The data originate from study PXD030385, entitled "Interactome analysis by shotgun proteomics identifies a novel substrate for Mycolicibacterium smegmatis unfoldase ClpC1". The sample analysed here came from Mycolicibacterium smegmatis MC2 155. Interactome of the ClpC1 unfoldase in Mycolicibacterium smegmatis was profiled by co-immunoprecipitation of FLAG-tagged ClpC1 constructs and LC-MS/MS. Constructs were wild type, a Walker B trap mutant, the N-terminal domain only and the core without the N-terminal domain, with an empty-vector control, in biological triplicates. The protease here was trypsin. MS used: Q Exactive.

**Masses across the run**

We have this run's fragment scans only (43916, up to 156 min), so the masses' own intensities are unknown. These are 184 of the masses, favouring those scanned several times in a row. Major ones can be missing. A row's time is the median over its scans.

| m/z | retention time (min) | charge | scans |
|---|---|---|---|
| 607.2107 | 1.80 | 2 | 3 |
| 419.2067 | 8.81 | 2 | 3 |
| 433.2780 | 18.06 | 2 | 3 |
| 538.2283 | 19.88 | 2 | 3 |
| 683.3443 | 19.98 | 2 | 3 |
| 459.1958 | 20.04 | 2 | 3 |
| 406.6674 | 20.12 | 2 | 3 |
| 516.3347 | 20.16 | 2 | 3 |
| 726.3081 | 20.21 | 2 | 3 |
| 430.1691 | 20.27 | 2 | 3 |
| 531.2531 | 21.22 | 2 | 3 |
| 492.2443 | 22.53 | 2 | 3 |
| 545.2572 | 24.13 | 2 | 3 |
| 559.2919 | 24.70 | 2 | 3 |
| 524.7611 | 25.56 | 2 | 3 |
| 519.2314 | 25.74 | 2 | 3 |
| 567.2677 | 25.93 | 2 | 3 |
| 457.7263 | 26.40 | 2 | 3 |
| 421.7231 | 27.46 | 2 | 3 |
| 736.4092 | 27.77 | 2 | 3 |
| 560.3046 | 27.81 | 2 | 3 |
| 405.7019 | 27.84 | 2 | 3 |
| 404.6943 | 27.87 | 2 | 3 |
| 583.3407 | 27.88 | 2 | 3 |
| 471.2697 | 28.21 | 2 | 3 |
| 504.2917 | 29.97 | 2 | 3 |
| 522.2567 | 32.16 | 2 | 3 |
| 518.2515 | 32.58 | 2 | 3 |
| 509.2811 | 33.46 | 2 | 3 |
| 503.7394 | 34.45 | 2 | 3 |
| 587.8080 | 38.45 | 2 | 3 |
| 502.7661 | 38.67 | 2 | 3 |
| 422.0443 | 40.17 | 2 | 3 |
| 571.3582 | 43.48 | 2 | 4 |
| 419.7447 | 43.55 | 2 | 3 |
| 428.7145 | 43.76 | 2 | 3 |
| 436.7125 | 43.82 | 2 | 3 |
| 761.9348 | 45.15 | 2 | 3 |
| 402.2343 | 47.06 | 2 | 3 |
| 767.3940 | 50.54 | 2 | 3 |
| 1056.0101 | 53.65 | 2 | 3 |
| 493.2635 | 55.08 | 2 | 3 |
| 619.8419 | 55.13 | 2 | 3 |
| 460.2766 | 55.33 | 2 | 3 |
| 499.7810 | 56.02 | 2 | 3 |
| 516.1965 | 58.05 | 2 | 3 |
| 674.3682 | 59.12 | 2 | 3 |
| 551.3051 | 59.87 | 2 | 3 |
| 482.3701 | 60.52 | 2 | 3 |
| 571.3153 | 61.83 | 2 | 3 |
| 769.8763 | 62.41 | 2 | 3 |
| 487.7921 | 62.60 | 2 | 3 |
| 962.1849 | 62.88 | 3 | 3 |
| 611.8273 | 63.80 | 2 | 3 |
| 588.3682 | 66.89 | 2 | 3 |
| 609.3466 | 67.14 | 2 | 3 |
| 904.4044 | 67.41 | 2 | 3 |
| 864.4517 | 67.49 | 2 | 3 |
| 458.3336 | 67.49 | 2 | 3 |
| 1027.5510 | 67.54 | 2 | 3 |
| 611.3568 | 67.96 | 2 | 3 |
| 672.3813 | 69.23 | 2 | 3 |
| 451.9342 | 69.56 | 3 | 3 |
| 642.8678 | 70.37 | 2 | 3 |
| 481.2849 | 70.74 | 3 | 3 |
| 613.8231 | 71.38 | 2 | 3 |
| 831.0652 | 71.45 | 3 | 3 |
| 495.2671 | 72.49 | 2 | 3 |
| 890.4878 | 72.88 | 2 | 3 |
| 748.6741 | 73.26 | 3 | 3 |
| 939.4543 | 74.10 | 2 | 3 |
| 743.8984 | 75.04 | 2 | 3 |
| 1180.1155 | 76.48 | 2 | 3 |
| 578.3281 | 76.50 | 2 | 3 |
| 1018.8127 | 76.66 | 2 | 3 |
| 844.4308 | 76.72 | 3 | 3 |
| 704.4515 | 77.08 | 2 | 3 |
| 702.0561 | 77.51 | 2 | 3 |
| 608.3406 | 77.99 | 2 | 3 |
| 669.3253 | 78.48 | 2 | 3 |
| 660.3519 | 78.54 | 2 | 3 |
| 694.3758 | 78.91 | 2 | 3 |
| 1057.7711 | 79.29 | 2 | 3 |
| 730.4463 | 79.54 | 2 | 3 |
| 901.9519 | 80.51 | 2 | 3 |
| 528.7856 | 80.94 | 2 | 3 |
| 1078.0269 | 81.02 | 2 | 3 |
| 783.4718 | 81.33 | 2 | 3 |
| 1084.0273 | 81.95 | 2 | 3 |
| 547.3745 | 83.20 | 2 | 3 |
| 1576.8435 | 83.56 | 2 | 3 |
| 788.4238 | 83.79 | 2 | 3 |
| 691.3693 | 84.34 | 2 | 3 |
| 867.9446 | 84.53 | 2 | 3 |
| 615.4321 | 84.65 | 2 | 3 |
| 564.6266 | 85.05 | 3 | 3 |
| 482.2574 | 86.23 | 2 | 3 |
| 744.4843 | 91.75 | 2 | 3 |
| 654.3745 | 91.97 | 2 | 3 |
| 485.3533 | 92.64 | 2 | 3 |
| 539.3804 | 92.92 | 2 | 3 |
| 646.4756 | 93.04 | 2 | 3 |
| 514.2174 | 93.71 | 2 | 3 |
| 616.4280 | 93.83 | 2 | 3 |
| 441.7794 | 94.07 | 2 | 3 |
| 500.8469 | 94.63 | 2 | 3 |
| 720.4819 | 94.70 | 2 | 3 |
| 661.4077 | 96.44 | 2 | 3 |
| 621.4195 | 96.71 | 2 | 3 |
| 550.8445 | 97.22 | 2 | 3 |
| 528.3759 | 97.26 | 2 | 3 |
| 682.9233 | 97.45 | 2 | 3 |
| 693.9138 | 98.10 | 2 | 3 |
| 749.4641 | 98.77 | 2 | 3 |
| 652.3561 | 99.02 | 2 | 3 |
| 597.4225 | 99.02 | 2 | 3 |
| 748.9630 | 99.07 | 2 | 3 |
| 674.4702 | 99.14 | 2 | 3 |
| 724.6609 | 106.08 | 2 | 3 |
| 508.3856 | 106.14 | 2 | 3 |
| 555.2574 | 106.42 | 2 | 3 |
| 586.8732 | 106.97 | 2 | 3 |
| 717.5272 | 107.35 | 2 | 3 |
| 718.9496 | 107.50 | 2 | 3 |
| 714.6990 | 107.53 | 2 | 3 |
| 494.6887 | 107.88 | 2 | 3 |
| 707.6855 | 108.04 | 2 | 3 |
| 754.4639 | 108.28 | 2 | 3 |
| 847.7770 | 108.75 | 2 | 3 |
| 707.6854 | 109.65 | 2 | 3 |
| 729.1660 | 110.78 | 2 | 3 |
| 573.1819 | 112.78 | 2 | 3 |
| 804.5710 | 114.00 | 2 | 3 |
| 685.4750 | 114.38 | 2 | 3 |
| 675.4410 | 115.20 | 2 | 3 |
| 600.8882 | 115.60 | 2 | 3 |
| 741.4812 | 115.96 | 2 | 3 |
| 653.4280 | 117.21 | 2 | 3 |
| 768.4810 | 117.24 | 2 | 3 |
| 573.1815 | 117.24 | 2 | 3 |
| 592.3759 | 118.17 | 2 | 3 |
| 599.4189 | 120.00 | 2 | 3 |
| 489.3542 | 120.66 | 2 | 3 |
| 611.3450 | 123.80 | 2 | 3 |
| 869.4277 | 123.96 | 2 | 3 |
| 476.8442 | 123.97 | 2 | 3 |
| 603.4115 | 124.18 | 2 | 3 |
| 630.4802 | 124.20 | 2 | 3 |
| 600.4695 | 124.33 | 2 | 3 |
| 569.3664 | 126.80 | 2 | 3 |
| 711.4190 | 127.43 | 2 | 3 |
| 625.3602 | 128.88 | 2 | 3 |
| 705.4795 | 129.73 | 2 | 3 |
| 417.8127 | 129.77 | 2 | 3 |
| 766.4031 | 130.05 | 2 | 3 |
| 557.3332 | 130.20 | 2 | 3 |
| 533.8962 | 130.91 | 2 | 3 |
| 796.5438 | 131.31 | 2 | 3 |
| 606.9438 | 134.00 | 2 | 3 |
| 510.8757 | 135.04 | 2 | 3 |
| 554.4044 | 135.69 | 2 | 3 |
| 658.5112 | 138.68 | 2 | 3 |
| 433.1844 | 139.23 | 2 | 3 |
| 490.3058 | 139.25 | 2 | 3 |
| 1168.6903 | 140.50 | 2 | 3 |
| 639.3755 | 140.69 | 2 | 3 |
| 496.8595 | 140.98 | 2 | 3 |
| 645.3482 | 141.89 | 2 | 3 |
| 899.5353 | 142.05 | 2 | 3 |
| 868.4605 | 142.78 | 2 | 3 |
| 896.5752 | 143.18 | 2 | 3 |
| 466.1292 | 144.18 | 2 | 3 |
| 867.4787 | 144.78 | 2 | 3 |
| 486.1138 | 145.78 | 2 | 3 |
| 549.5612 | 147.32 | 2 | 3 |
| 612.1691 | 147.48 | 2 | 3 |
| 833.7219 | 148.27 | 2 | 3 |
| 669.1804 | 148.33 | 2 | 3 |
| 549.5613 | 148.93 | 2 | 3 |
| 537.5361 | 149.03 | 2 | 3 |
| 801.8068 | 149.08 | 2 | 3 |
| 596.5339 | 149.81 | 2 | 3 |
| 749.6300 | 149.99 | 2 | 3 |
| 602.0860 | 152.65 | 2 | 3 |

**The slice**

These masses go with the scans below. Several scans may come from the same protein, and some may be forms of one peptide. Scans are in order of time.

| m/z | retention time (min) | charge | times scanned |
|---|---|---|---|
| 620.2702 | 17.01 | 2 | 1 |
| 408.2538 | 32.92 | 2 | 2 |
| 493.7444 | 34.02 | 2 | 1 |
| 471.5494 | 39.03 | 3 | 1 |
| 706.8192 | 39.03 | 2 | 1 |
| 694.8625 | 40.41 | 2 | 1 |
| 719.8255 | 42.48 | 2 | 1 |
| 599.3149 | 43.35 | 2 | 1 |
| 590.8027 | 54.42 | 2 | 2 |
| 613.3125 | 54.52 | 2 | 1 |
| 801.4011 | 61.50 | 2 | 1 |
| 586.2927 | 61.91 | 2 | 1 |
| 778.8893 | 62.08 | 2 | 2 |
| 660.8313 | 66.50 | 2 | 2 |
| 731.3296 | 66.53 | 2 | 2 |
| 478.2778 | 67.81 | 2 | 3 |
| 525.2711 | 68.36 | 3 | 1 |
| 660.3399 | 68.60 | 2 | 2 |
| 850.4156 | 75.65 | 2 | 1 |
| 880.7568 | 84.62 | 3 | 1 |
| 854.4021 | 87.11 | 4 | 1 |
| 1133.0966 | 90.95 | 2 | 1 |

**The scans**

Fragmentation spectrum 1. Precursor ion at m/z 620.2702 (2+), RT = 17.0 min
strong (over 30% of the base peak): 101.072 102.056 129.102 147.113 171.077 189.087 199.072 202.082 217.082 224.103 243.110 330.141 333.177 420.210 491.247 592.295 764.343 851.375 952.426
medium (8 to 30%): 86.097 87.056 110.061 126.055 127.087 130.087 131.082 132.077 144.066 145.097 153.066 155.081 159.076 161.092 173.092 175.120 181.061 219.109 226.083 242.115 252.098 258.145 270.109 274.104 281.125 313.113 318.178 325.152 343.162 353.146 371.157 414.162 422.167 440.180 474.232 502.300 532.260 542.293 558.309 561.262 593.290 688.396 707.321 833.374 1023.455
Matched peaks:
y1 +K: 147.11
y3 +GE: 333.18
y4 +S: 420.21
y5 +A: 491.25
y6 +T: 592.30
y7 +D: 707.32
y8 +G: 764.34
y9 +S: 851.38
y10 +T: 952.43
y11 +A: 1023.46
b2 +ES: 217.08
y1-H2O: 129.10
y1-NH3: 130.09
y2-H2O: 258.15
b2-H2O: 199.07
b3-H2O: 270.11
b4-H2O: 371.16
a1: 102.06
a2: 189.09
int. SA-CO: 131.08
int. AT-CO: 145.10
int. AT-H2O: 155.08
int. SA: 159.08
int. AT: 173.09
int. GDT: 274.10
Sequence: ESATSGDTASGEK
Assignment confidence: 99%
Close rivals: none
Source protein: UPF0409 lipoprotein (MSMEI_5270, I7FS93)

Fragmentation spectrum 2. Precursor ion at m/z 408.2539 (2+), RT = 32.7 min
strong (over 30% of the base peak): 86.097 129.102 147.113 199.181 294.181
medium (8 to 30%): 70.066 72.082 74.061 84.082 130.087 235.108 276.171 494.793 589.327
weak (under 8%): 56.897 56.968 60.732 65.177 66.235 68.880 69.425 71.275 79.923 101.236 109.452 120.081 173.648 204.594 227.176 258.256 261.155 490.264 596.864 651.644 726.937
Matched peaks:
y1 +K: 147.11
y2 +N: 261.16
y4 +TQ: 490.26
y5 +V: 589.33
b2 +II: 227.18
y1-H2O: 129.10
y1-NH3: 130.09
a2: 199.18
imm. V: 72.08
imm. T: 74.06
imm. K-NH3: 84.08
imm. L/I: 86.10
Sequence: IIVTQNK
Assignment confidence: 85%
Close rivals: none
Source protein: Extracellular solute-binding protein, family protein 5, putative (MSMEG_0643, A0QQ65)

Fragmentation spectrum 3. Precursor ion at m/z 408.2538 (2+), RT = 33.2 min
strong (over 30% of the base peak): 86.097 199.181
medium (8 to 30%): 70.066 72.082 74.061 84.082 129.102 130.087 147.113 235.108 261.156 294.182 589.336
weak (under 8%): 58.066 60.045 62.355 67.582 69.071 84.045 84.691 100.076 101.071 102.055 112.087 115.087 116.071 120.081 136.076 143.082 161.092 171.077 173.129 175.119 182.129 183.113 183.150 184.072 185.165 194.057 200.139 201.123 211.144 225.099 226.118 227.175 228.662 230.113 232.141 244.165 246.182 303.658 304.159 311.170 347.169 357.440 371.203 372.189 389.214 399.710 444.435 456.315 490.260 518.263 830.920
Same precursor as scan 2. Recurring here: that scan's b2, y1, y2, y4 and y5.
Matched peaks:
y1 +K: 147.11
y2 +N: 261.16
y3 +Q: 389.21
y4 +T: 490.26
y5 +V: 589.34
b2 +II: 227.18
y1-H2O: 129.10
y1-NH3: 130.09
y3-H2O: 371.20
y3-NH3: 372.19
a2: 199.18
int. VT-CO: 173.13
int. VT-H2O: 183.11
int. VT: 201.12
int. TQ: 230.11
imm. V: 72.08
imm. T: 74.06
imm. Q-NH3: 84.05
imm. K-NH3: 84.08
imm. L/I: 86.10
imm. Q: 101.07
Sequence: IIVTQNK
Assignment confidence: 99%
Close rivals: none
Source protein: Extracellular solute-binding protein, family protein 5, putative (MSMEG_0643, A0QQ65)

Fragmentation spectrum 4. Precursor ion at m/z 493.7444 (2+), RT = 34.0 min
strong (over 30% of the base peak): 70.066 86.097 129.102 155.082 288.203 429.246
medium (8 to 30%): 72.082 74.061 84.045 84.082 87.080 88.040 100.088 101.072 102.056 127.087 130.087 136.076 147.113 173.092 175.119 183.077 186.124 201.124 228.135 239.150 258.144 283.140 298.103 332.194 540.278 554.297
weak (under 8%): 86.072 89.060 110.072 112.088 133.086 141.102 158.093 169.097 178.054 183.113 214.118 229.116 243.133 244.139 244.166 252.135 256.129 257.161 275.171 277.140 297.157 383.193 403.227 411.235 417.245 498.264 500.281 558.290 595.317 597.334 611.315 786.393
Matched peaks:
y1 +K: 147.11
y2 +Q: 275.17
y3 +G: 332.19
y4 +P: 429.25
y5 +E: 558.29
y7 +DL: 786.39
y1-H2O: 129.10
y1-NH3: 130.09
y2-H2O: 257.16
y2-NH3: 258.14
y4-H2O: 411.24
y5-H2O: 540.28
b2-H2O: 183.08
b3-H2O: 298.10
a1: 102.06
a2: 173.09
int. PGQ: 283.14
imm. P: 70.07
imm. E-H2O: 84.05
imm. K-NH3: 84.08
imm. L/I: 86.10
imm. D: 88.04
imm. Q: 101.07
Sequence: EADLEPGQK
Assignment confidence: 99%
Close rivals: none
Source protein: UPF0409 lipoprotein (MSMEI_5270, I7FS93)

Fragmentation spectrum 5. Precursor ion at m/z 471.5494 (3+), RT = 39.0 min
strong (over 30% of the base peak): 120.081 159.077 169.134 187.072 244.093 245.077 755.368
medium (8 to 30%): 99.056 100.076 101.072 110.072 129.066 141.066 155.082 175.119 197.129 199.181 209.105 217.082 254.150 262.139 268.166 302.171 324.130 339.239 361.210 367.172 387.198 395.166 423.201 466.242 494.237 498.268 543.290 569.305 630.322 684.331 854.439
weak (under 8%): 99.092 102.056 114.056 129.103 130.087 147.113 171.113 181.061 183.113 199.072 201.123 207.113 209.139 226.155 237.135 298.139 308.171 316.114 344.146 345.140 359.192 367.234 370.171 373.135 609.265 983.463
Matched peaks:
y1 +K: 147.11
y2 +D: 262.14
y3 +V: 361.21
y4 +H: 498.27
y5 +A: 569.31
y6 +D: 684.33
y7 +A: 755.37
y8 +V: 854.44
b2 +DA: 187.07
b3 +G: 244.09
y1-H2O: 129.10
y1-NH3: 130.09
a2: 159.08
int. AHV: 308.17
int. ADE: 316.11
int. DAH: 324.13
int. DEV: 344.15
int. GADE: 373.14
int. ADAH: 395.17
int. DAHV: 423.20
imm. E: 102.06
imm. H: 110.07
Sequence: DAGADEVADAHVDK
Assignment confidence: 99%
Close rivals: none
Source protein: Extracellular solute-binding protein, family protein 5, putative (MSMEG_0643, A0QQ65)

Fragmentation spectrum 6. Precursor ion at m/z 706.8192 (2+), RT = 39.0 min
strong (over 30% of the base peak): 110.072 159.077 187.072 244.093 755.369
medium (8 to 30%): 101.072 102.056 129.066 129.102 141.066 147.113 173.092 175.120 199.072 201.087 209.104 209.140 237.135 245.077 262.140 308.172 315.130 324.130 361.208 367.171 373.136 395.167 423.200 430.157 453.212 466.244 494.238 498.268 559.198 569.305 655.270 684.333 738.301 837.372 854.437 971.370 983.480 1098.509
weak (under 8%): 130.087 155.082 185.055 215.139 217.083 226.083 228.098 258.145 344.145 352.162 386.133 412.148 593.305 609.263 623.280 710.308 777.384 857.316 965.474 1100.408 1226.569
The same neutral mass as scan 5, in a different charge state and at about the same time. Shared peaks include scan 5's y1, y2, y3, y4, y5, y6, y7 and y8.
Matched peaks:
y1 +K: 147.11
y2 +D: 262.14
y3 +V: 361.21
y4 +H: 498.27
y5 +A: 569.31
y6 +D: 684.33
y7 +A: 755.37
y8 +V: 854.44
y9 +E: 983.48
y10 +D: 1098.51
y12 +GA: 1226.57
b2 +DA: 187.07
b3 +G: 244.09
b4 +A: 315.13
b5 +D: 430.16
b6 +E: 559.20
y1-H2O: 129.10
y1-NH3: 130.09
y9-H2O: 965.47
b3-H2O: 226.08
b5-H2O: 412.15
a2: 159.08
int. AG-CO: 101.07
int. AG: 129.07
int. AH: 209.10
int. HV-CO: 209.14
int. DE-CO: 217.08
int. HV: 237.14
int. DE: 245.08
int. AHV: 308.17
int. DAH: 324.13
int. DEV: 344.15
int. HVD: 352.16
int. GADE: 373.14
int. ADAH: 395.17
int. DAHV: 423.20
imm. E: 102.06
imm. H: 110.07
Sequence: DAGADEVADAHVDK
Assignment confidence: 99%
Close rivals: none
Source protein: Extracellular solute-binding protein, family protein 5, putative (MSMEG_0643, A0QQ65)
Apparently also in the isolation window: AEIENSDSDYDR (2+), giving y1 175.12, b2 201.09, y3 453.21, y5 655.27, y8 971.37, y9 1100.41

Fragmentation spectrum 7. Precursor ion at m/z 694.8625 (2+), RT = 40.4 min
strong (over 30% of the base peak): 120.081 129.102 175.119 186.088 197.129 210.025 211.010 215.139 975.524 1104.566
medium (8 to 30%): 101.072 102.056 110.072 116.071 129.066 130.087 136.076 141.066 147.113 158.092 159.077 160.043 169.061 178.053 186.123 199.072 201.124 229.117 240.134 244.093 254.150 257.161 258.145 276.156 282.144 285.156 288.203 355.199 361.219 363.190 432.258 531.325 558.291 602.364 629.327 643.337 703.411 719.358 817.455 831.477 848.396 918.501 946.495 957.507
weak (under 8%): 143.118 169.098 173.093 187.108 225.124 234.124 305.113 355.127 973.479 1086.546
Matched peaks:
y1 +R: 175.12
y3 +SV: 361.22
y4 +A: 432.26
y5 +V: 531.33
y6 +A: 602.36
y7 +T: 703.41
y8 +Q: 831.48
y9 +S: 918.50
y10 +G: 975.52
y11 +E: 1104.57
b2 +AN: 186.09
b3 +V: 285.16
y10-H2O: 957.51
y11-H2O: 1086.55
b2-NH3: 169.06
a2: 158.09
a3: 257.16
int. VAS-H2O: 240.13
int. VAS: 258.15
imm. Q: 101.07
imm. E: 102.06
Sequence: ANVEGSQTAVASVR
Assignment confidence: 99%
Close rivals: none
Source protein: UPF0409 lipoprotein (MSMEI_5270, I7FS93)

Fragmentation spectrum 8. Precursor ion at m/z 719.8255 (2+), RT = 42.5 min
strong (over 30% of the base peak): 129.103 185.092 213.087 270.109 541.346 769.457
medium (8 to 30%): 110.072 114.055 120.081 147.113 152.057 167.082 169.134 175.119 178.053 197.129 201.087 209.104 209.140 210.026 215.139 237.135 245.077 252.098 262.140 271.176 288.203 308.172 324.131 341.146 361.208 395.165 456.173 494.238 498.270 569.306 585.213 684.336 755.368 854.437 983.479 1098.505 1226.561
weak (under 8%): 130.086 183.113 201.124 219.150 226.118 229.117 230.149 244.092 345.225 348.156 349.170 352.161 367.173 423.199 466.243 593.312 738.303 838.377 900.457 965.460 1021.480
Compared with scan 5, the neutral mass is about 26.01 Da heavier. Shared peaks include that scan's y1, y2, y3, y4, y5, y6, y7 and y8. Moved by the same mass: that scan's b2 to 213.09, b3 to 270.11.
Matched peaks:
y1 +K: 147.11
y2 +D: 262.14
y3 +V: 361.21
y4 +H: 498.27
y5 +A: 569.31
y6 +D: 684.34
y7 +A: 755.37
y8 +V: 854.44
y9 +E: 983.48
y10 +D: 1098.51
y12 +GA: 1226.56
b2 +[Delta:H(2)C(2)]-DA: 213.09
b3 +G: 270.11
b4 +A: 341.15
b5 +D: 456.17
b6 +E: 585.21
y1-H2O: 129.10
y1-NH3: 130.09
b3-H2O: 252.10
a1: 114.06
a2: 185.09
int. EV-CO: 201.12
int. AH: 209.10
int. HV-CO: 209.14
int. EV: 229.12
int. HV: 237.14
int. GAD: 244.09
int. DE: 245.08
int. AHV: 308.17
int. DAH: 324.13
int. HVD: 352.16
int. ADAH: 395.17
int. DAHV: 423.20
imm. H: 110.07
Sequence: [Delta:H(2)C(2)]-DAGADEVADAHVDK
Assignment confidence: 90%
Close rivals: none
Source protein: Extracellular solute-binding protein, family protein 5, putative (MSMEG_0643, A0QQ65)

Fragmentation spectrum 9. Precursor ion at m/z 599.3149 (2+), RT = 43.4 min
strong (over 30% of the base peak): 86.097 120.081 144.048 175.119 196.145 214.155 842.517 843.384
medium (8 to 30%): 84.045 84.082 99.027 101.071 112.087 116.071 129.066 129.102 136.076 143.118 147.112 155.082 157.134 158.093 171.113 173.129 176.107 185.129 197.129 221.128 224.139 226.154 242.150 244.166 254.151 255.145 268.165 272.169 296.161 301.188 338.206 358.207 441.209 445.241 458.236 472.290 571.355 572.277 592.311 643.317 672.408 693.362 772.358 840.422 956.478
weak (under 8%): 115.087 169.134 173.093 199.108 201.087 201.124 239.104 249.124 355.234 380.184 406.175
Matched peaks:
y1 +R: 175.12
y4 +PAD: 458.24
y5 +N: 572.28
y6 +A: 643.32
y7 +E: 772.36
y9 +IA: 956.48
b2 +QL: 242.15
b3 +I: 355.23
y1-NH3: 158.09
y4-NH3: 441.21
b2-H2O: 224.14
b3-NH3: 338.21
a1: 101.07
a2: 214.16
imm. E-H2O: 84.05
imm. L/I: 86.10
imm. R-NH3: 112.09
Sequence: QLIAEANPADR
Assignment confidence: 99%
Close rivals: none
Source protein: Extracellular solute-binding protein, family protein 5, putative (MSMEG_0643, A0QQ65)

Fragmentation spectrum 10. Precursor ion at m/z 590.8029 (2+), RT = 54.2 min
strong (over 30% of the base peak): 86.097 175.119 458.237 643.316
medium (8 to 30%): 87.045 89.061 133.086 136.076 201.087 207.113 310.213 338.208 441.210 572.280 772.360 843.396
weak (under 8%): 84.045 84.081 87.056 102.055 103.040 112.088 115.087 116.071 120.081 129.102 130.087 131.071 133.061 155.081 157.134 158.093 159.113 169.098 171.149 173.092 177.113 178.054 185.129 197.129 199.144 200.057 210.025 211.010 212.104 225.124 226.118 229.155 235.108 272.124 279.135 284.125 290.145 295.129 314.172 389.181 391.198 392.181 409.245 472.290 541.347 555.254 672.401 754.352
Relative to scan 9, the neutral mass is about 17.02 Da lighter. Shared peaks include that scan's y1, y4, y5, y6 and y7. Moved by the same mass: that scan's b2 to 225.12, b3 to 338.21.
Matched peaks:
y1 +R: 175.12
y2 +D: 290.15
y4 +PA: 458.24
y5 +N: 572.28
y6 +A: 643.32
y7 +E: 772.36
y8 +A: 843.40
b2 +[Gln->pyro-Glu]-QL: 225.12
b3 +I: 338.21
b4 +A: 409.25
y1-NH3: 158.09
y4-NH3: 441.21
y5-NH3: 555.25
y7-H2O: 754.35
b2-H2O: 207.11
a1: 84.05
a2: 197.13
a3: 310.21
int. IA-CO: 157.13
int. PA: 169.10
int. AE-CO: 173.09
int. IA: 185.13
int. AE: 201.09
int. NP: 212.10
int. AEA: 272.12
int. PAD: 284.13
int. IAE: 314.17
imm. L/I: 86.10
imm. N: 87.06
imm. E: 102.06
imm. R-NH3: 112.09
Sequence: [Gln->pyro-Glu]-QLIAEANPADR
Assignment confidence: 99%
Close rivals: none
Source protein: Extracellular solute-binding protein, family protein 5, putative (MSMEG_0643, A0QQ65)

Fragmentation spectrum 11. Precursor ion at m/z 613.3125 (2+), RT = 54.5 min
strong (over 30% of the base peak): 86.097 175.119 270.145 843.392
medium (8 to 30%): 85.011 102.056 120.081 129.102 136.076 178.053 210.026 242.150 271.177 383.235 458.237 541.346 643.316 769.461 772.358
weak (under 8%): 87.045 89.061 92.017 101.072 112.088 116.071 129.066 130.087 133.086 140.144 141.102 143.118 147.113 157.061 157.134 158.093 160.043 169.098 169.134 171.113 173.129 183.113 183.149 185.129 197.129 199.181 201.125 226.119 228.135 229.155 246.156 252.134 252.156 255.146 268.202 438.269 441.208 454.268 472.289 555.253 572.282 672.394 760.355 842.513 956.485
Relative to scan 9, the neutral mass is about 28.00 Da heavier. Recurring here: that scan's y1, y4, y5, y6, y7 and y9. Shifted by that mass: that scan's b2 to 270.15, b3 to 383.24.
Matched peaks:
y1 +R: 175.12
y4 +PAD: 458.24
y5 +N: 572.28
y6 +A: 643.32
y7 +E: 772.36
y8 +A: 843.39
y9 +I: 956.49
b1 +[Formyl]-Q: 157.06
b2 +L: 270.15
b3 +I: 383.24
b4 +A: 454.27
y1-NH3: 158.09
y4-NH3: 441.21
y5-NH3: 555.25
b2-H2O: 252.13
a1: 129.07
a2: 242.15
int. PA-CO: 141.10
int. IA-CO: 157.13
int. PA: 169.10
int. IA: 185.13
imm. L/I: 86.10
imm. Q: 101.07
imm. E: 102.06
imm. R-NH3: 112.09
Sequence: [Formyl]-QLIAEANPADR
Assignment confidence: 90%
Close rivals: none
Source protein: Extracellular solute-binding protein, family protein 5, putative (MSMEG_0643, A0QQ65)

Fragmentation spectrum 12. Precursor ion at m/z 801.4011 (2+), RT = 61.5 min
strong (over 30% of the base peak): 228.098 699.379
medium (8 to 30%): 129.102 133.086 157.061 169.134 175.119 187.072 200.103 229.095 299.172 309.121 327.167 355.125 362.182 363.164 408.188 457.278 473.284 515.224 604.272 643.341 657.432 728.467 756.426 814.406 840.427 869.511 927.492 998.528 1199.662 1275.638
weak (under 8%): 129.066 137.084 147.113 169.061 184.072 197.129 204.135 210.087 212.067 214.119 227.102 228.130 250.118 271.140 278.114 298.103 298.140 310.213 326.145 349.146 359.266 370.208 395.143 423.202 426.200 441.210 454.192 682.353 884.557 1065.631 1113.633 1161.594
Matched peaks:
y1 +R: 175.12
y4 +ALN: 473.28
y6 +PE: 699.38
y7 +D: 814.41
y8 +I: 927.49
y9 +A: 998.53
y10 +Y: 1161.59
y11 +N: 1275.64
b1 +[Formyl]-Q: 157.06
b2 +A: 228.10
b3 +V: 327.17
b4 +N: 441.21
b5 +Y: 604.27
y6-NH3: 682.35
b2-H2O: 210.09
b4-H2O: 423.20
a1: 129.07
a2: 200.10
a3: 299.17
int. VN: 214.12
int. PE: 227.10
int. NY-CO: 250.12
int. NY: 278.11
int. PEA: 298.14
Sequence: [Formyl]-QAVNYAIDPEALNR
Assignment confidence: 90%
Close rivals: none
Source protein: Extracellular solute-binding protein, family protein 5, putative (MSMEG_0643, A0QQ65)

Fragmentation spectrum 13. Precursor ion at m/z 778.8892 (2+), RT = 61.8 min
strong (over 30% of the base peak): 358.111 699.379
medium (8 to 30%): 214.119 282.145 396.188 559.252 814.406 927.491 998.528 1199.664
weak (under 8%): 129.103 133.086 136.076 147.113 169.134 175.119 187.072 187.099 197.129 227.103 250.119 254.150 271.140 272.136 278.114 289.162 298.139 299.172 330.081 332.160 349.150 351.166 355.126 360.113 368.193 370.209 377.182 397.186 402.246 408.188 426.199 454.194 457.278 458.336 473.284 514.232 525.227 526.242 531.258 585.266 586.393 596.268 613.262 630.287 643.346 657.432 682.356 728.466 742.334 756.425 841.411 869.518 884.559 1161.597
Against scan 12, this peptide measures about 45.02 Da lighter. Recurring here: scan 12's y1, y4, y6, y7, y8, y9 and y10. Shifted by that mass: that scan's b3 to 282.15, b4 to 396.19, b5 to 559.25.
Matched peaks:
y1 +R: 175.12
y2 +N: 289.16
y3 +L: 402.25
y4 +A: 473.28
y6 +PE: 699.38
y7 +D: 814.41
y8 +I: 927.49
y9 +A: 998.53
y10 +Y: 1161.60
b3 +[Gln->pyro-Glu]-QAV: 282.15
b4 +N: 396.19
b5 +Y: 559.25
b6 +A: 630.29
y2-NH3: 272.14
y6-NH3: 682.36
b6-NH3: 613.26
a3: 254.15
a4: 368.19
a5: 531.26
int. VN: 214.12
int. PE: 227.10
int. NY-CO: 250.12
int. NY: 278.11
int. PEA: 298.14
int. ALN: 299.17
int. NYA: 349.15
int. VNY: 377.18
imm. Y: 136.08
Sequence: [Gln->pyro-Glu]-QAVNYAIDPEALNR
Assignment confidence: 99%
Close rivals: none
Source protein: Extracellular solute-binding protein, family protein 5, putative (MSMEG_0643, A0QQ65)

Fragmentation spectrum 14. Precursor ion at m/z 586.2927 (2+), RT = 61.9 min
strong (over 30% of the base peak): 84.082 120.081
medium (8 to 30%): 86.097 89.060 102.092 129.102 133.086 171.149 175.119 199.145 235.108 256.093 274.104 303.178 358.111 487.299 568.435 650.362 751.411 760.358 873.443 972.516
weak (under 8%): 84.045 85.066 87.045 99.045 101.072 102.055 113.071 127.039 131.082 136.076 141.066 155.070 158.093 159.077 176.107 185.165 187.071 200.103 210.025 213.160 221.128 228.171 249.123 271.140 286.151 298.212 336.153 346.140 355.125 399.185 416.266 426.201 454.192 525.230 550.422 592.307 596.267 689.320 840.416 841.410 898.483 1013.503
Matched peaks:
y1 +R: 175.12
y2 +Q: 303.18
y3 +I: 416.27
y4 +A: 487.30
y5 +Y: 650.36
y6 +T: 751.41
y7 +F: 898.48
y8 +D: 1013.50
b2 +AS: 159.08
b3 +D: 274.10
y1-NH3: 158.09
y2-NH3: 286.15
b2-H2O: 141.07
b3-H2O: 256.09
a2: 131.08
int. TYA: 336.15
imm. Q-NH3: 84.05
imm. L/I: 86.10
imm. Q: 101.07
imm. F: 120.08
imm. Y: 136.08
Sequence: ASDFTYAIQR
Assignment confidence: 99%
Close rivals: none
Source protein: Extracellular solute-binding protein, family protein 5, putative (MSMEG_0643, A0QQ65)

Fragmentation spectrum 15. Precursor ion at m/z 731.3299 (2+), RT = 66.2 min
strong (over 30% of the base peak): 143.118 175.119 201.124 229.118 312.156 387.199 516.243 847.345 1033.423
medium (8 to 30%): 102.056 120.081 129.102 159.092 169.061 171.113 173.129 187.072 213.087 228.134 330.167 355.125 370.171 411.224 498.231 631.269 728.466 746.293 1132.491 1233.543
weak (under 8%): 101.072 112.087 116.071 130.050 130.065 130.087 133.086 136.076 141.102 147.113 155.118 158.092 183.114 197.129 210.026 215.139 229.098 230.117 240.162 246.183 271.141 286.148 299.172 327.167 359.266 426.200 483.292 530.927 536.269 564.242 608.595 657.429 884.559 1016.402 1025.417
Matched peaks:
y1 +R: 175.12
y3 +PD: 387.20
y4 +E: 516.24
y5 +D: 631.27
y6 +D: 746.29
y7 +T: 847.35
y8 +W: 1033.42
y9 +V: 1132.49
y10 +T: 1233.54
b2 +DI: 229.12
b3 +T: 330.17
y1-NH3: 158.09
y3-NH3: 370.17
y4-H2O: 498.23
y8-NH3: 1016.40
b3-H2O: 312.16
b4-H2O: 411.22
a2: 201.12
int. IT-H2O: 197.13
int. PD: 213.09
int. IT: 215.14
imm. E: 102.06
imm. R-NH3: 112.09
imm. W: 159.09
Sequence: DITVWTDDEPDR
Assignment confidence: 99%
Close rivals: none
Source protein: Extracellular solute-binding protein, family protein 5, putative (MSMEG_0643, A0QQ65)

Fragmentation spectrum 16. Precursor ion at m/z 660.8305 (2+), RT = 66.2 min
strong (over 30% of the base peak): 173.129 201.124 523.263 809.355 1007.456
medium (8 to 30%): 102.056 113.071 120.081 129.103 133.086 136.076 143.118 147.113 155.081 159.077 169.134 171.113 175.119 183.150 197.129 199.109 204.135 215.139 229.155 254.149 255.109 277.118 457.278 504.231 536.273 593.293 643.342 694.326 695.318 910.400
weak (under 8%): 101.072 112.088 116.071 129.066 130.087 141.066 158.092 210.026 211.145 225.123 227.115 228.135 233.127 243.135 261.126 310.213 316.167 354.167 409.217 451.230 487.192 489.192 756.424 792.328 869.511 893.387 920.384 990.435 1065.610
Matched peaks:
y1 +R: 175.12
y3 +FS: 409.22
y4 +N: 523.26
y6 +GN: 694.33
y7 +N[Deamidated]: 809.36
y8 +T: 910.40
y9 +P: 1007.46
y9++: 504.23
b2 +SI: 201.12
y1-NH3: 158.09
y7-NH3: 792.33
y9-NH3: 990.44
a2: 173.13
int. PT-CO: 171.11
int. LP-CO: 183.15
int. PT: 199.11
int. LP: 211.15
imm. R-NH3: 112.09
imm. F: 120.08
Sequence: SILPTN[Deamidated]GNNFSR
Assignment confidence: 60%
Close rivals: SILPTNGN[Deamidated]NFSR (prob. 35%)
Positional isomers that this scan does not fully resolve.
Source protein: Extracellular solute-binding protein, family protein 5, putative (MSMEG_0643, A0QQ65)

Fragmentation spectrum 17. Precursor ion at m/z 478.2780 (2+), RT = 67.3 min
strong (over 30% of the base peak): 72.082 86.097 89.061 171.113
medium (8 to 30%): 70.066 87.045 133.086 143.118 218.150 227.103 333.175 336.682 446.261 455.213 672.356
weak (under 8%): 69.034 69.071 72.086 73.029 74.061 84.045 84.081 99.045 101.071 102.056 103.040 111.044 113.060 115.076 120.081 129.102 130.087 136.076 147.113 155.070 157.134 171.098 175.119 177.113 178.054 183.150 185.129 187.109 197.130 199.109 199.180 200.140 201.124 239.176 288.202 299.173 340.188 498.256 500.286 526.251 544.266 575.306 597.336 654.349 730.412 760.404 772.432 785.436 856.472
Matched peaks:
y1 +K: 147.11
y2 +A: 218.15
y3 +D: 333.18
y4 +L: 446.26
y5 +E: 575.31
y6 +P: 672.36
y6++: 336.68
y7 +I: 785.44
y8 +A: 856.47
b2 +VA: 171.11
y1-H2O: 129.10
y1-NH3: 130.09
y2-H2O: 200.14
y2-NH3: 201.12
y6-H2O: 654.35
a2: 143.12
int. AI-CO: 157.13
int. AI: 185.13
int. PE-CO: 199.11
int. PE: 227.10
int. IPE: 340.19
int. PELD: 455.21
int. PELDA: 526.25
imm. P: 70.07
imm. V: 72.08
imm. E-H2O: 84.05
imm. K-NH3: 84.08
imm. L/I: 86.10
imm. E: 102.06
Sequence: VAIPELDAK
Assignment confidence: 99%
Close rivals: none
Source protein: Extracellular solute-binding protein, family protein 5, putative (MSMEG_0643, A0QQ65)

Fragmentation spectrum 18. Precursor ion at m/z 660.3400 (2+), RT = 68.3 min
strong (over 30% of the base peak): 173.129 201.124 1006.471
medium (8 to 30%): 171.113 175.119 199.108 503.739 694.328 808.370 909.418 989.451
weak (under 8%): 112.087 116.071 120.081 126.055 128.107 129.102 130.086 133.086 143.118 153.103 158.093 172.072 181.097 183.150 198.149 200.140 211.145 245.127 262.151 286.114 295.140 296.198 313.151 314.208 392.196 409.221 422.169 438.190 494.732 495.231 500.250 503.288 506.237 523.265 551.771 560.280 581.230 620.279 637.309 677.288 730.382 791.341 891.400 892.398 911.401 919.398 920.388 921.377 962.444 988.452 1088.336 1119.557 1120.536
Matched peaks:
y1 +R: 175.12
y2 +S: 262.15
y3 +F: 409.22
y4 +N: 523.27
y5 +N: 637.31
y6 +G: 694.33
y7 +N: 808.37
y8 +T: 909.42
y9 +P: 1006.47
y9++: 503.74
y10 +L: 1119.56
y10++: 560.28
b2 +SI: 201.12
b3 +L: 314.21
y1-NH3: 158.09
y2-NH3: 245.13
y3-NH3: 392.20
y4-NH3: 506.24
y5-NH3: 620.28
y7-NH3: 791.34
y8-H2O: 891.40
y8-NH3: 892.40
y9-H2O: 988.45
y9-NH3: 989.45
y9-H2O++: 494.73
y9-NH3++: 495.23
y10-NH3++: 551.77
b3-H2O: 296.20
a2: 173.13
int. PT-CO: 171.11
int. NG: 172.07
int. PT-H2O: 181.10
int. LP-CO: 183.15
int. PT: 199.11
int. LP: 211.15
int. NGN: 286.11
int. PTN-H2O: 295.14
int. PTN: 313.15
imm. R-NH3: 112.09
imm. F: 120.08
Sequence: SILPTNGNNFSR
Assignment confidence: 99%
Close rivals: none
Source protein: Extracellular solute-binding protein, family protein 5, putative (MSMEG_0643, A0QQ65)

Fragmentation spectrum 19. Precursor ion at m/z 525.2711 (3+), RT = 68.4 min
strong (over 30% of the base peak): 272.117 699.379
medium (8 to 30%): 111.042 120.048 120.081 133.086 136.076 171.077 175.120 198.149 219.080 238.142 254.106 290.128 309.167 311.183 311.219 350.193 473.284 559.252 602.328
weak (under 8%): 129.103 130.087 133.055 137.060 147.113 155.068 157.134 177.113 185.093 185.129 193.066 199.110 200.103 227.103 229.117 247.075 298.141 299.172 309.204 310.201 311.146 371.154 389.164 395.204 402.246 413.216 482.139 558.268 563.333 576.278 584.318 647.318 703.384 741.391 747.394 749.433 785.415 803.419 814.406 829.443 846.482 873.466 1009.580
Against scan 13, the neutral mass is about 17.03 Da heavier. Recurring here: scan 13's y1, y3, y4, y6 and y7. Moved by the same mass: scan 13's b3 to 299.17, b4 to 413.22, b5 to 576.28, b6 to 647.32.
Matched peaks:
y1 +R: 175.12
y3 +LN: 402.25
y4 +A: 473.28
y5 +E: 602.33
y6 +P: 699.38
y6++: 350.19
y7 +D: 814.41
b2 +QA: 200.10
b3 +V: 299.17
b4 +N: 413.22
b5 +Y: 576.28
b6 +A: 647.32
y5-H2O: 584.32
b4-H2O: 395.20
b5-H2O: 558.27
b5-NH3: 559.25
int. PEA: 298.14
imm. Y: 136.08
Sequence: QAVNYAIDPEALNR
Assignment confidence: 99%
Close rivals: none
Source protein: Extracellular solute-binding protein, family protein 5, putative (MSMEG_0643, A0QQ65)

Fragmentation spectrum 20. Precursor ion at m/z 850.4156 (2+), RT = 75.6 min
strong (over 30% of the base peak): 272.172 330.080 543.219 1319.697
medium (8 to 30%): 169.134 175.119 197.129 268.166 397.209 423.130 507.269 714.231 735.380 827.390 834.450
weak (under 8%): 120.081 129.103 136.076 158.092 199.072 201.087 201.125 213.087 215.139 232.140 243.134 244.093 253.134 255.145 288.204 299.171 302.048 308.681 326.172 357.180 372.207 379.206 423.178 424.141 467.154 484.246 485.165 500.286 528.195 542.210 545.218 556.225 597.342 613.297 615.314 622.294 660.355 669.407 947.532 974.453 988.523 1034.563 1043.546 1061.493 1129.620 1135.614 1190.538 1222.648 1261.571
Matched peaks:
y1 +R: 175.12
y2 +P: 272.17
y4 +LD: 500.29
y5 +D: 615.31
y7 +PD: 827.39
y8 +F: 974.45
y9 +S: 1061.49
y10 +E: 1190.54
y11 +A: 1261.57
b2 +IE: 243.13
y1-NH3: 158.09
y2-NH3: 255.15
a2: 215.14
int. PVA: 268.17
int. EPV: 326.17
int. EPVA: 397.21
int. PDDLD: 556.23
imm. F: 120.08
Sequence: IEPVAESFPDDLDPR
Assignment confidence: 99%
Close rivals: none
Source protein: UPF0409 lipoprotein (MSMEI_5270, I7FS93)

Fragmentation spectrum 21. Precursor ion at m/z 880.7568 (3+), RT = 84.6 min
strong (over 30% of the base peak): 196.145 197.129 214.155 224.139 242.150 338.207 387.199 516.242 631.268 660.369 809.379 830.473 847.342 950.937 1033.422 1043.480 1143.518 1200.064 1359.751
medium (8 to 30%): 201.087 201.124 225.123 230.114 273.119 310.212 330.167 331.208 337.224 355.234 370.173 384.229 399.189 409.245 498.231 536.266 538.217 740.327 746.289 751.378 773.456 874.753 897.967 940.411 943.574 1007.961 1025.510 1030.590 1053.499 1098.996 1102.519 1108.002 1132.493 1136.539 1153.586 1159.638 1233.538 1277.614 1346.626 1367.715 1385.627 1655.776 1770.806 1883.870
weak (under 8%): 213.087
Against scan 15, this peptide measures about 1178.60 Da heavier. The peaks in common include scan 15's y3, y4, y5, y6, y7, y8, y9 and y10.
Matched peaks:
y3 +PDR: 387.20
y4 +E: 516.24
y5 +D: 631.27
y6 +D: 746.29
y7 +T: 847.34
y8 +W: 1033.42
y9 +V: 1132.49
y10 +T: 1233.54
y11 +I: 1346.63
y13++ +RD: 809.38
y16++ +PAD: 950.94
y17++ +N: 1007.96
y18++ +A: 1043.48
y19++ +E: 1108.00
y20++ +A: 1143.52
y21++ +I: 1200.06
b2 +QL: 242.15
b3 +I: 355.23
y2-NH3: 273.12
y3-NH3: 370.17
y4-H2O: 498.23
y19-H2O++: 1099.00
b2-H2O: 224.14
b2-NH3: 225.12
b3-H2O: 337.22
b3-NH3: 338.21
b4-NH3: 409.25
b12-NH3: 1277.61
a2: 214.16
parent-H2O+++: 874.75
int. AE: 201.09
int. TV: 201.12
int. PD: 213.09
int. DIT: 330.17
Sequence: QLIAEANPADRDITVWTDDEPDR
Assignment confidence: 99%
Close rivals: none
Source protein: Extracellular solute-binding protein, family protein 5, putative (MSMEG_0643, A0QQ65)

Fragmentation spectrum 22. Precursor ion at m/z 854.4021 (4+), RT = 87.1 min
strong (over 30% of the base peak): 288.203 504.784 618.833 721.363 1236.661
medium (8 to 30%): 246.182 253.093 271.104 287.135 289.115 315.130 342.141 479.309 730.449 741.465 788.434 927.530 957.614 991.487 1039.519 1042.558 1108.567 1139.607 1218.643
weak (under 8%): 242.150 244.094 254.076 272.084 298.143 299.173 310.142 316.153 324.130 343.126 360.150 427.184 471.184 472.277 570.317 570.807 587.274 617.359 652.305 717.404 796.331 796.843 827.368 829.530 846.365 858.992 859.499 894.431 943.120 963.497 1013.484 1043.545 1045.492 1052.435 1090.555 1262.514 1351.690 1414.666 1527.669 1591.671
Matched peaks:
y2 +VK: 246.18
y4 +PE: 472.28
y6 +RL: 741.47
y8 +AD: 927.53
y9 +D: 1042.56
y10 +P: 1139.61
y10++: 570.32
y11 +P: 1236.66
y11++: 618.83
y12 +D: 1351.69
y24++: 1414.67
b3 +SNS: 289.12
b4 +A: 360.15
b6 +QV: 587.27
b10: 1045.49
y11-H2O: 1218.64
b3-H2O: 271.10
b3-NH3: 272.08
b4-H2O: 342.14
b4-NH3: 343.13
b5-NH3: 471.18
int. QN[Deamidated]: 244.09
int. HD: 253.09
int. SAQ: 287.14
int. VTD-H2O: 298.14
int. AQV: 299.17
int. DPP: 310.14
int. VTD: 316.15
int. PPDADR: 652.31
Sequence: SNSAQVTDIEQN[Deamidated]KTDFM[Oxidation]HDPPDADRLPEVK
Assignment confidence: 45%
Close rivals: SNSAQVTDIEQ[Deamidated]NKTDFM[Oxidation]HDPPDADRLPEVK (prob. 25%); SNSAQVTDIEQNKTDFM[Oxidation]HDPPDADRLPEVK at M+1 (prob. 5%)
Source protein: Extracellular solute-binding protein, family protein 5, putative (MSMEG_0643, A0QQ65), if the peptide is right

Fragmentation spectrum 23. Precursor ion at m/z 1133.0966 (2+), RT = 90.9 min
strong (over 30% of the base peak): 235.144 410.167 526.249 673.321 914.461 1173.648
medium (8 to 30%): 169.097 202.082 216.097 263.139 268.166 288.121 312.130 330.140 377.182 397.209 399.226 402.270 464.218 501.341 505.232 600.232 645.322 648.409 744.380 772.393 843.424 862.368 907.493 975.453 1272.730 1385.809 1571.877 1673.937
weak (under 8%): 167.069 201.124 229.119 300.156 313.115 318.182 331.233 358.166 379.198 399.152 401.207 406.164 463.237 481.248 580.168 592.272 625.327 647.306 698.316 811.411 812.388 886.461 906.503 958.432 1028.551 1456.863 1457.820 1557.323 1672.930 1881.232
Matched peaks:
y3 +AIK: 331.23
y4 +A: 402.27
y5 +V: 501.34
y6 +F: 648.41
y8 +EE: 906.50
y11 +PAV: 1173.65
y12 +V: 1272.73
y13 +L: 1385.81
y14 +A: 1456.86
y15 +D: 1571.88
y16 +T: 1672.93
b2 +YV: 263.14
b3 +N: 377.18
b4 +S: 464.22
b5 +Q: 592.27
b8-NH3: 862.37
b9-NH3: 975.45
a2: 235.14
int. VPA: 268.17
int. TDA: 288.12
int. DAL: 300.16
int. NSQ-H2O: 312.13
int. FVA: 318.18
int. NSQ: 330.14
int. PAVE: 397.21
int. DALV: 399.23
int. TDAL: 401.21
int. EEF: 406.16
int. VEEF: 505.23
int. PAVEE: 526.25
int. PAVEEF: 673.32
y16 isotope: 1673.94
Sequence: YVNSQTDALVPAVEEFVAAIK at M+1
Assignment confidence: 99%
Close rivals: none
Source protein: UPF0409 lipoprotein (MSMEI_5270, I7FS93)

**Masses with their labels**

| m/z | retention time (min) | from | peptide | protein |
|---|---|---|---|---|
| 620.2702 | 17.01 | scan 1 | ESATSGDTASGEK | UPF0409 lipoprotein (I7FS93) |
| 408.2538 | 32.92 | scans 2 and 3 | IIVTQNK | Extracellular solute-binding protein, family protein 5, putative (A0QQ65) |
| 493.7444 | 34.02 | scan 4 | EADLEPGQK | UPF0409 lipoprotein (I7FS93) |
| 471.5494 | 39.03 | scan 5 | DAGADEVADAHVDK | Extracellular solute-binding protein, family protein 5, putative (A0QQ65) |
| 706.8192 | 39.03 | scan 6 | DAGADEVADAHVDK | Extracellular solute-binding protein, family protein 5, putative (A0QQ65) |
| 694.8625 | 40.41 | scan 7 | ANVEGSQTAVASVR | UPF0409 lipoprotein (I7FS93) |
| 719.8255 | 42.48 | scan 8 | [Delta:H(2)C(2)]-DAGADEVADAHVDK | Extracellular solute-binding protein, family protein 5, putative (A0QQ65) |
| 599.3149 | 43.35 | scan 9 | QLIAEANPADR | Extracellular solute-binding protein, family protein 5, putative (A0QQ65) |
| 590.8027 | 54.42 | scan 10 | [Gln->pyro-Glu]-QLIAEANPADR | Extracellular solute-binding protein, family protein 5, putative (A0QQ65) |
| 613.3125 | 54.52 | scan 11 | [Formyl]-QLIAEANPADR | Extracellular solute-binding protein, family protein 5, putative (A0QQ65) |
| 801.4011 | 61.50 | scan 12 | [Formyl]-QAVNYAIDPEALNR | Extracellular solute-binding protein, family protein 5, putative (A0QQ65) |
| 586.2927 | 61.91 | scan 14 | ASDFTYAIQR | Extracellular solute-binding protein, family protein 5, putative (A0QQ65) |
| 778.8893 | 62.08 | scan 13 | [Gln->pyro-Glu]-QAVNYAIDPEALNR | Extracellular solute-binding protein, family protein 5, putative (A0QQ65) |
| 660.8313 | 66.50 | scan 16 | SILPTN[Deamidated]GNNFSR (site uncertain) | Extracellular solute-binding protein, family protein 5, putative (A0QQ65) |
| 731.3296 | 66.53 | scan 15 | DITVWTDDEPDR | Extracellular solute-binding protein, family protein 5, putative (A0QQ65) |
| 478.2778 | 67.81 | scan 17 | VAIPELDAK | Extracellular solute-binding protein, family protein 5, putative (A0QQ65) |
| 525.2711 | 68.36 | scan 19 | QAVNYAIDPEALNR | Extracellular solute-binding protein, family protein 5, putative (A0QQ65) |
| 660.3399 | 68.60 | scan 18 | SILPTNGNNFSR | Extracellular solute-binding protein, family protein 5, putative (A0QQ65) |
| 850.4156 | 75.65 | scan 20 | IEPVAESFPDDLDPR | UPF0409 lipoprotein (I7FS93) |
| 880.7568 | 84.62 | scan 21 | QLIAEANPADRDITVWTDDEPDR | Extracellular solute-binding protein, family protein 5, putative (A0QQ65) |
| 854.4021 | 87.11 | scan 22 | SNSAQVTDIEQN[Deamidated]KTDFM[Oxidation]HDPPDADRLPEVK (only a guess) | Extracellular solute-binding protein, family protein 5, putative (A0QQ65), if the peptide is right |
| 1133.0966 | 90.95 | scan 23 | YVNSQTDALVPAVEEFVAAIK at M+1 | UPF0409 lipoprotein (I7FS93) |

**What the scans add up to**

- Scans 1, 4, 7, 20 and 23: 5 peptides of UPF0409 lipoprotein (MSMEI_5270, I7FS93). These scans cover residues 30-42, 157-177, 198-212, 217-225 and 308-321 of its 402 residues.
- Scans 2, 3, 5, 6, 8, 9, 10, 11, 12, 13, 14, 15, 16, 17, 18, 19 and 21: 9 peptides of Extracellular solute-binding protein, family protein 5, putative (MSMEG_0643, A0QQ65). These scans cover residues 125-134, 243-263, 327-340, 376-398 and 464-484 of its 551 residues. Scan 22 may belong here too.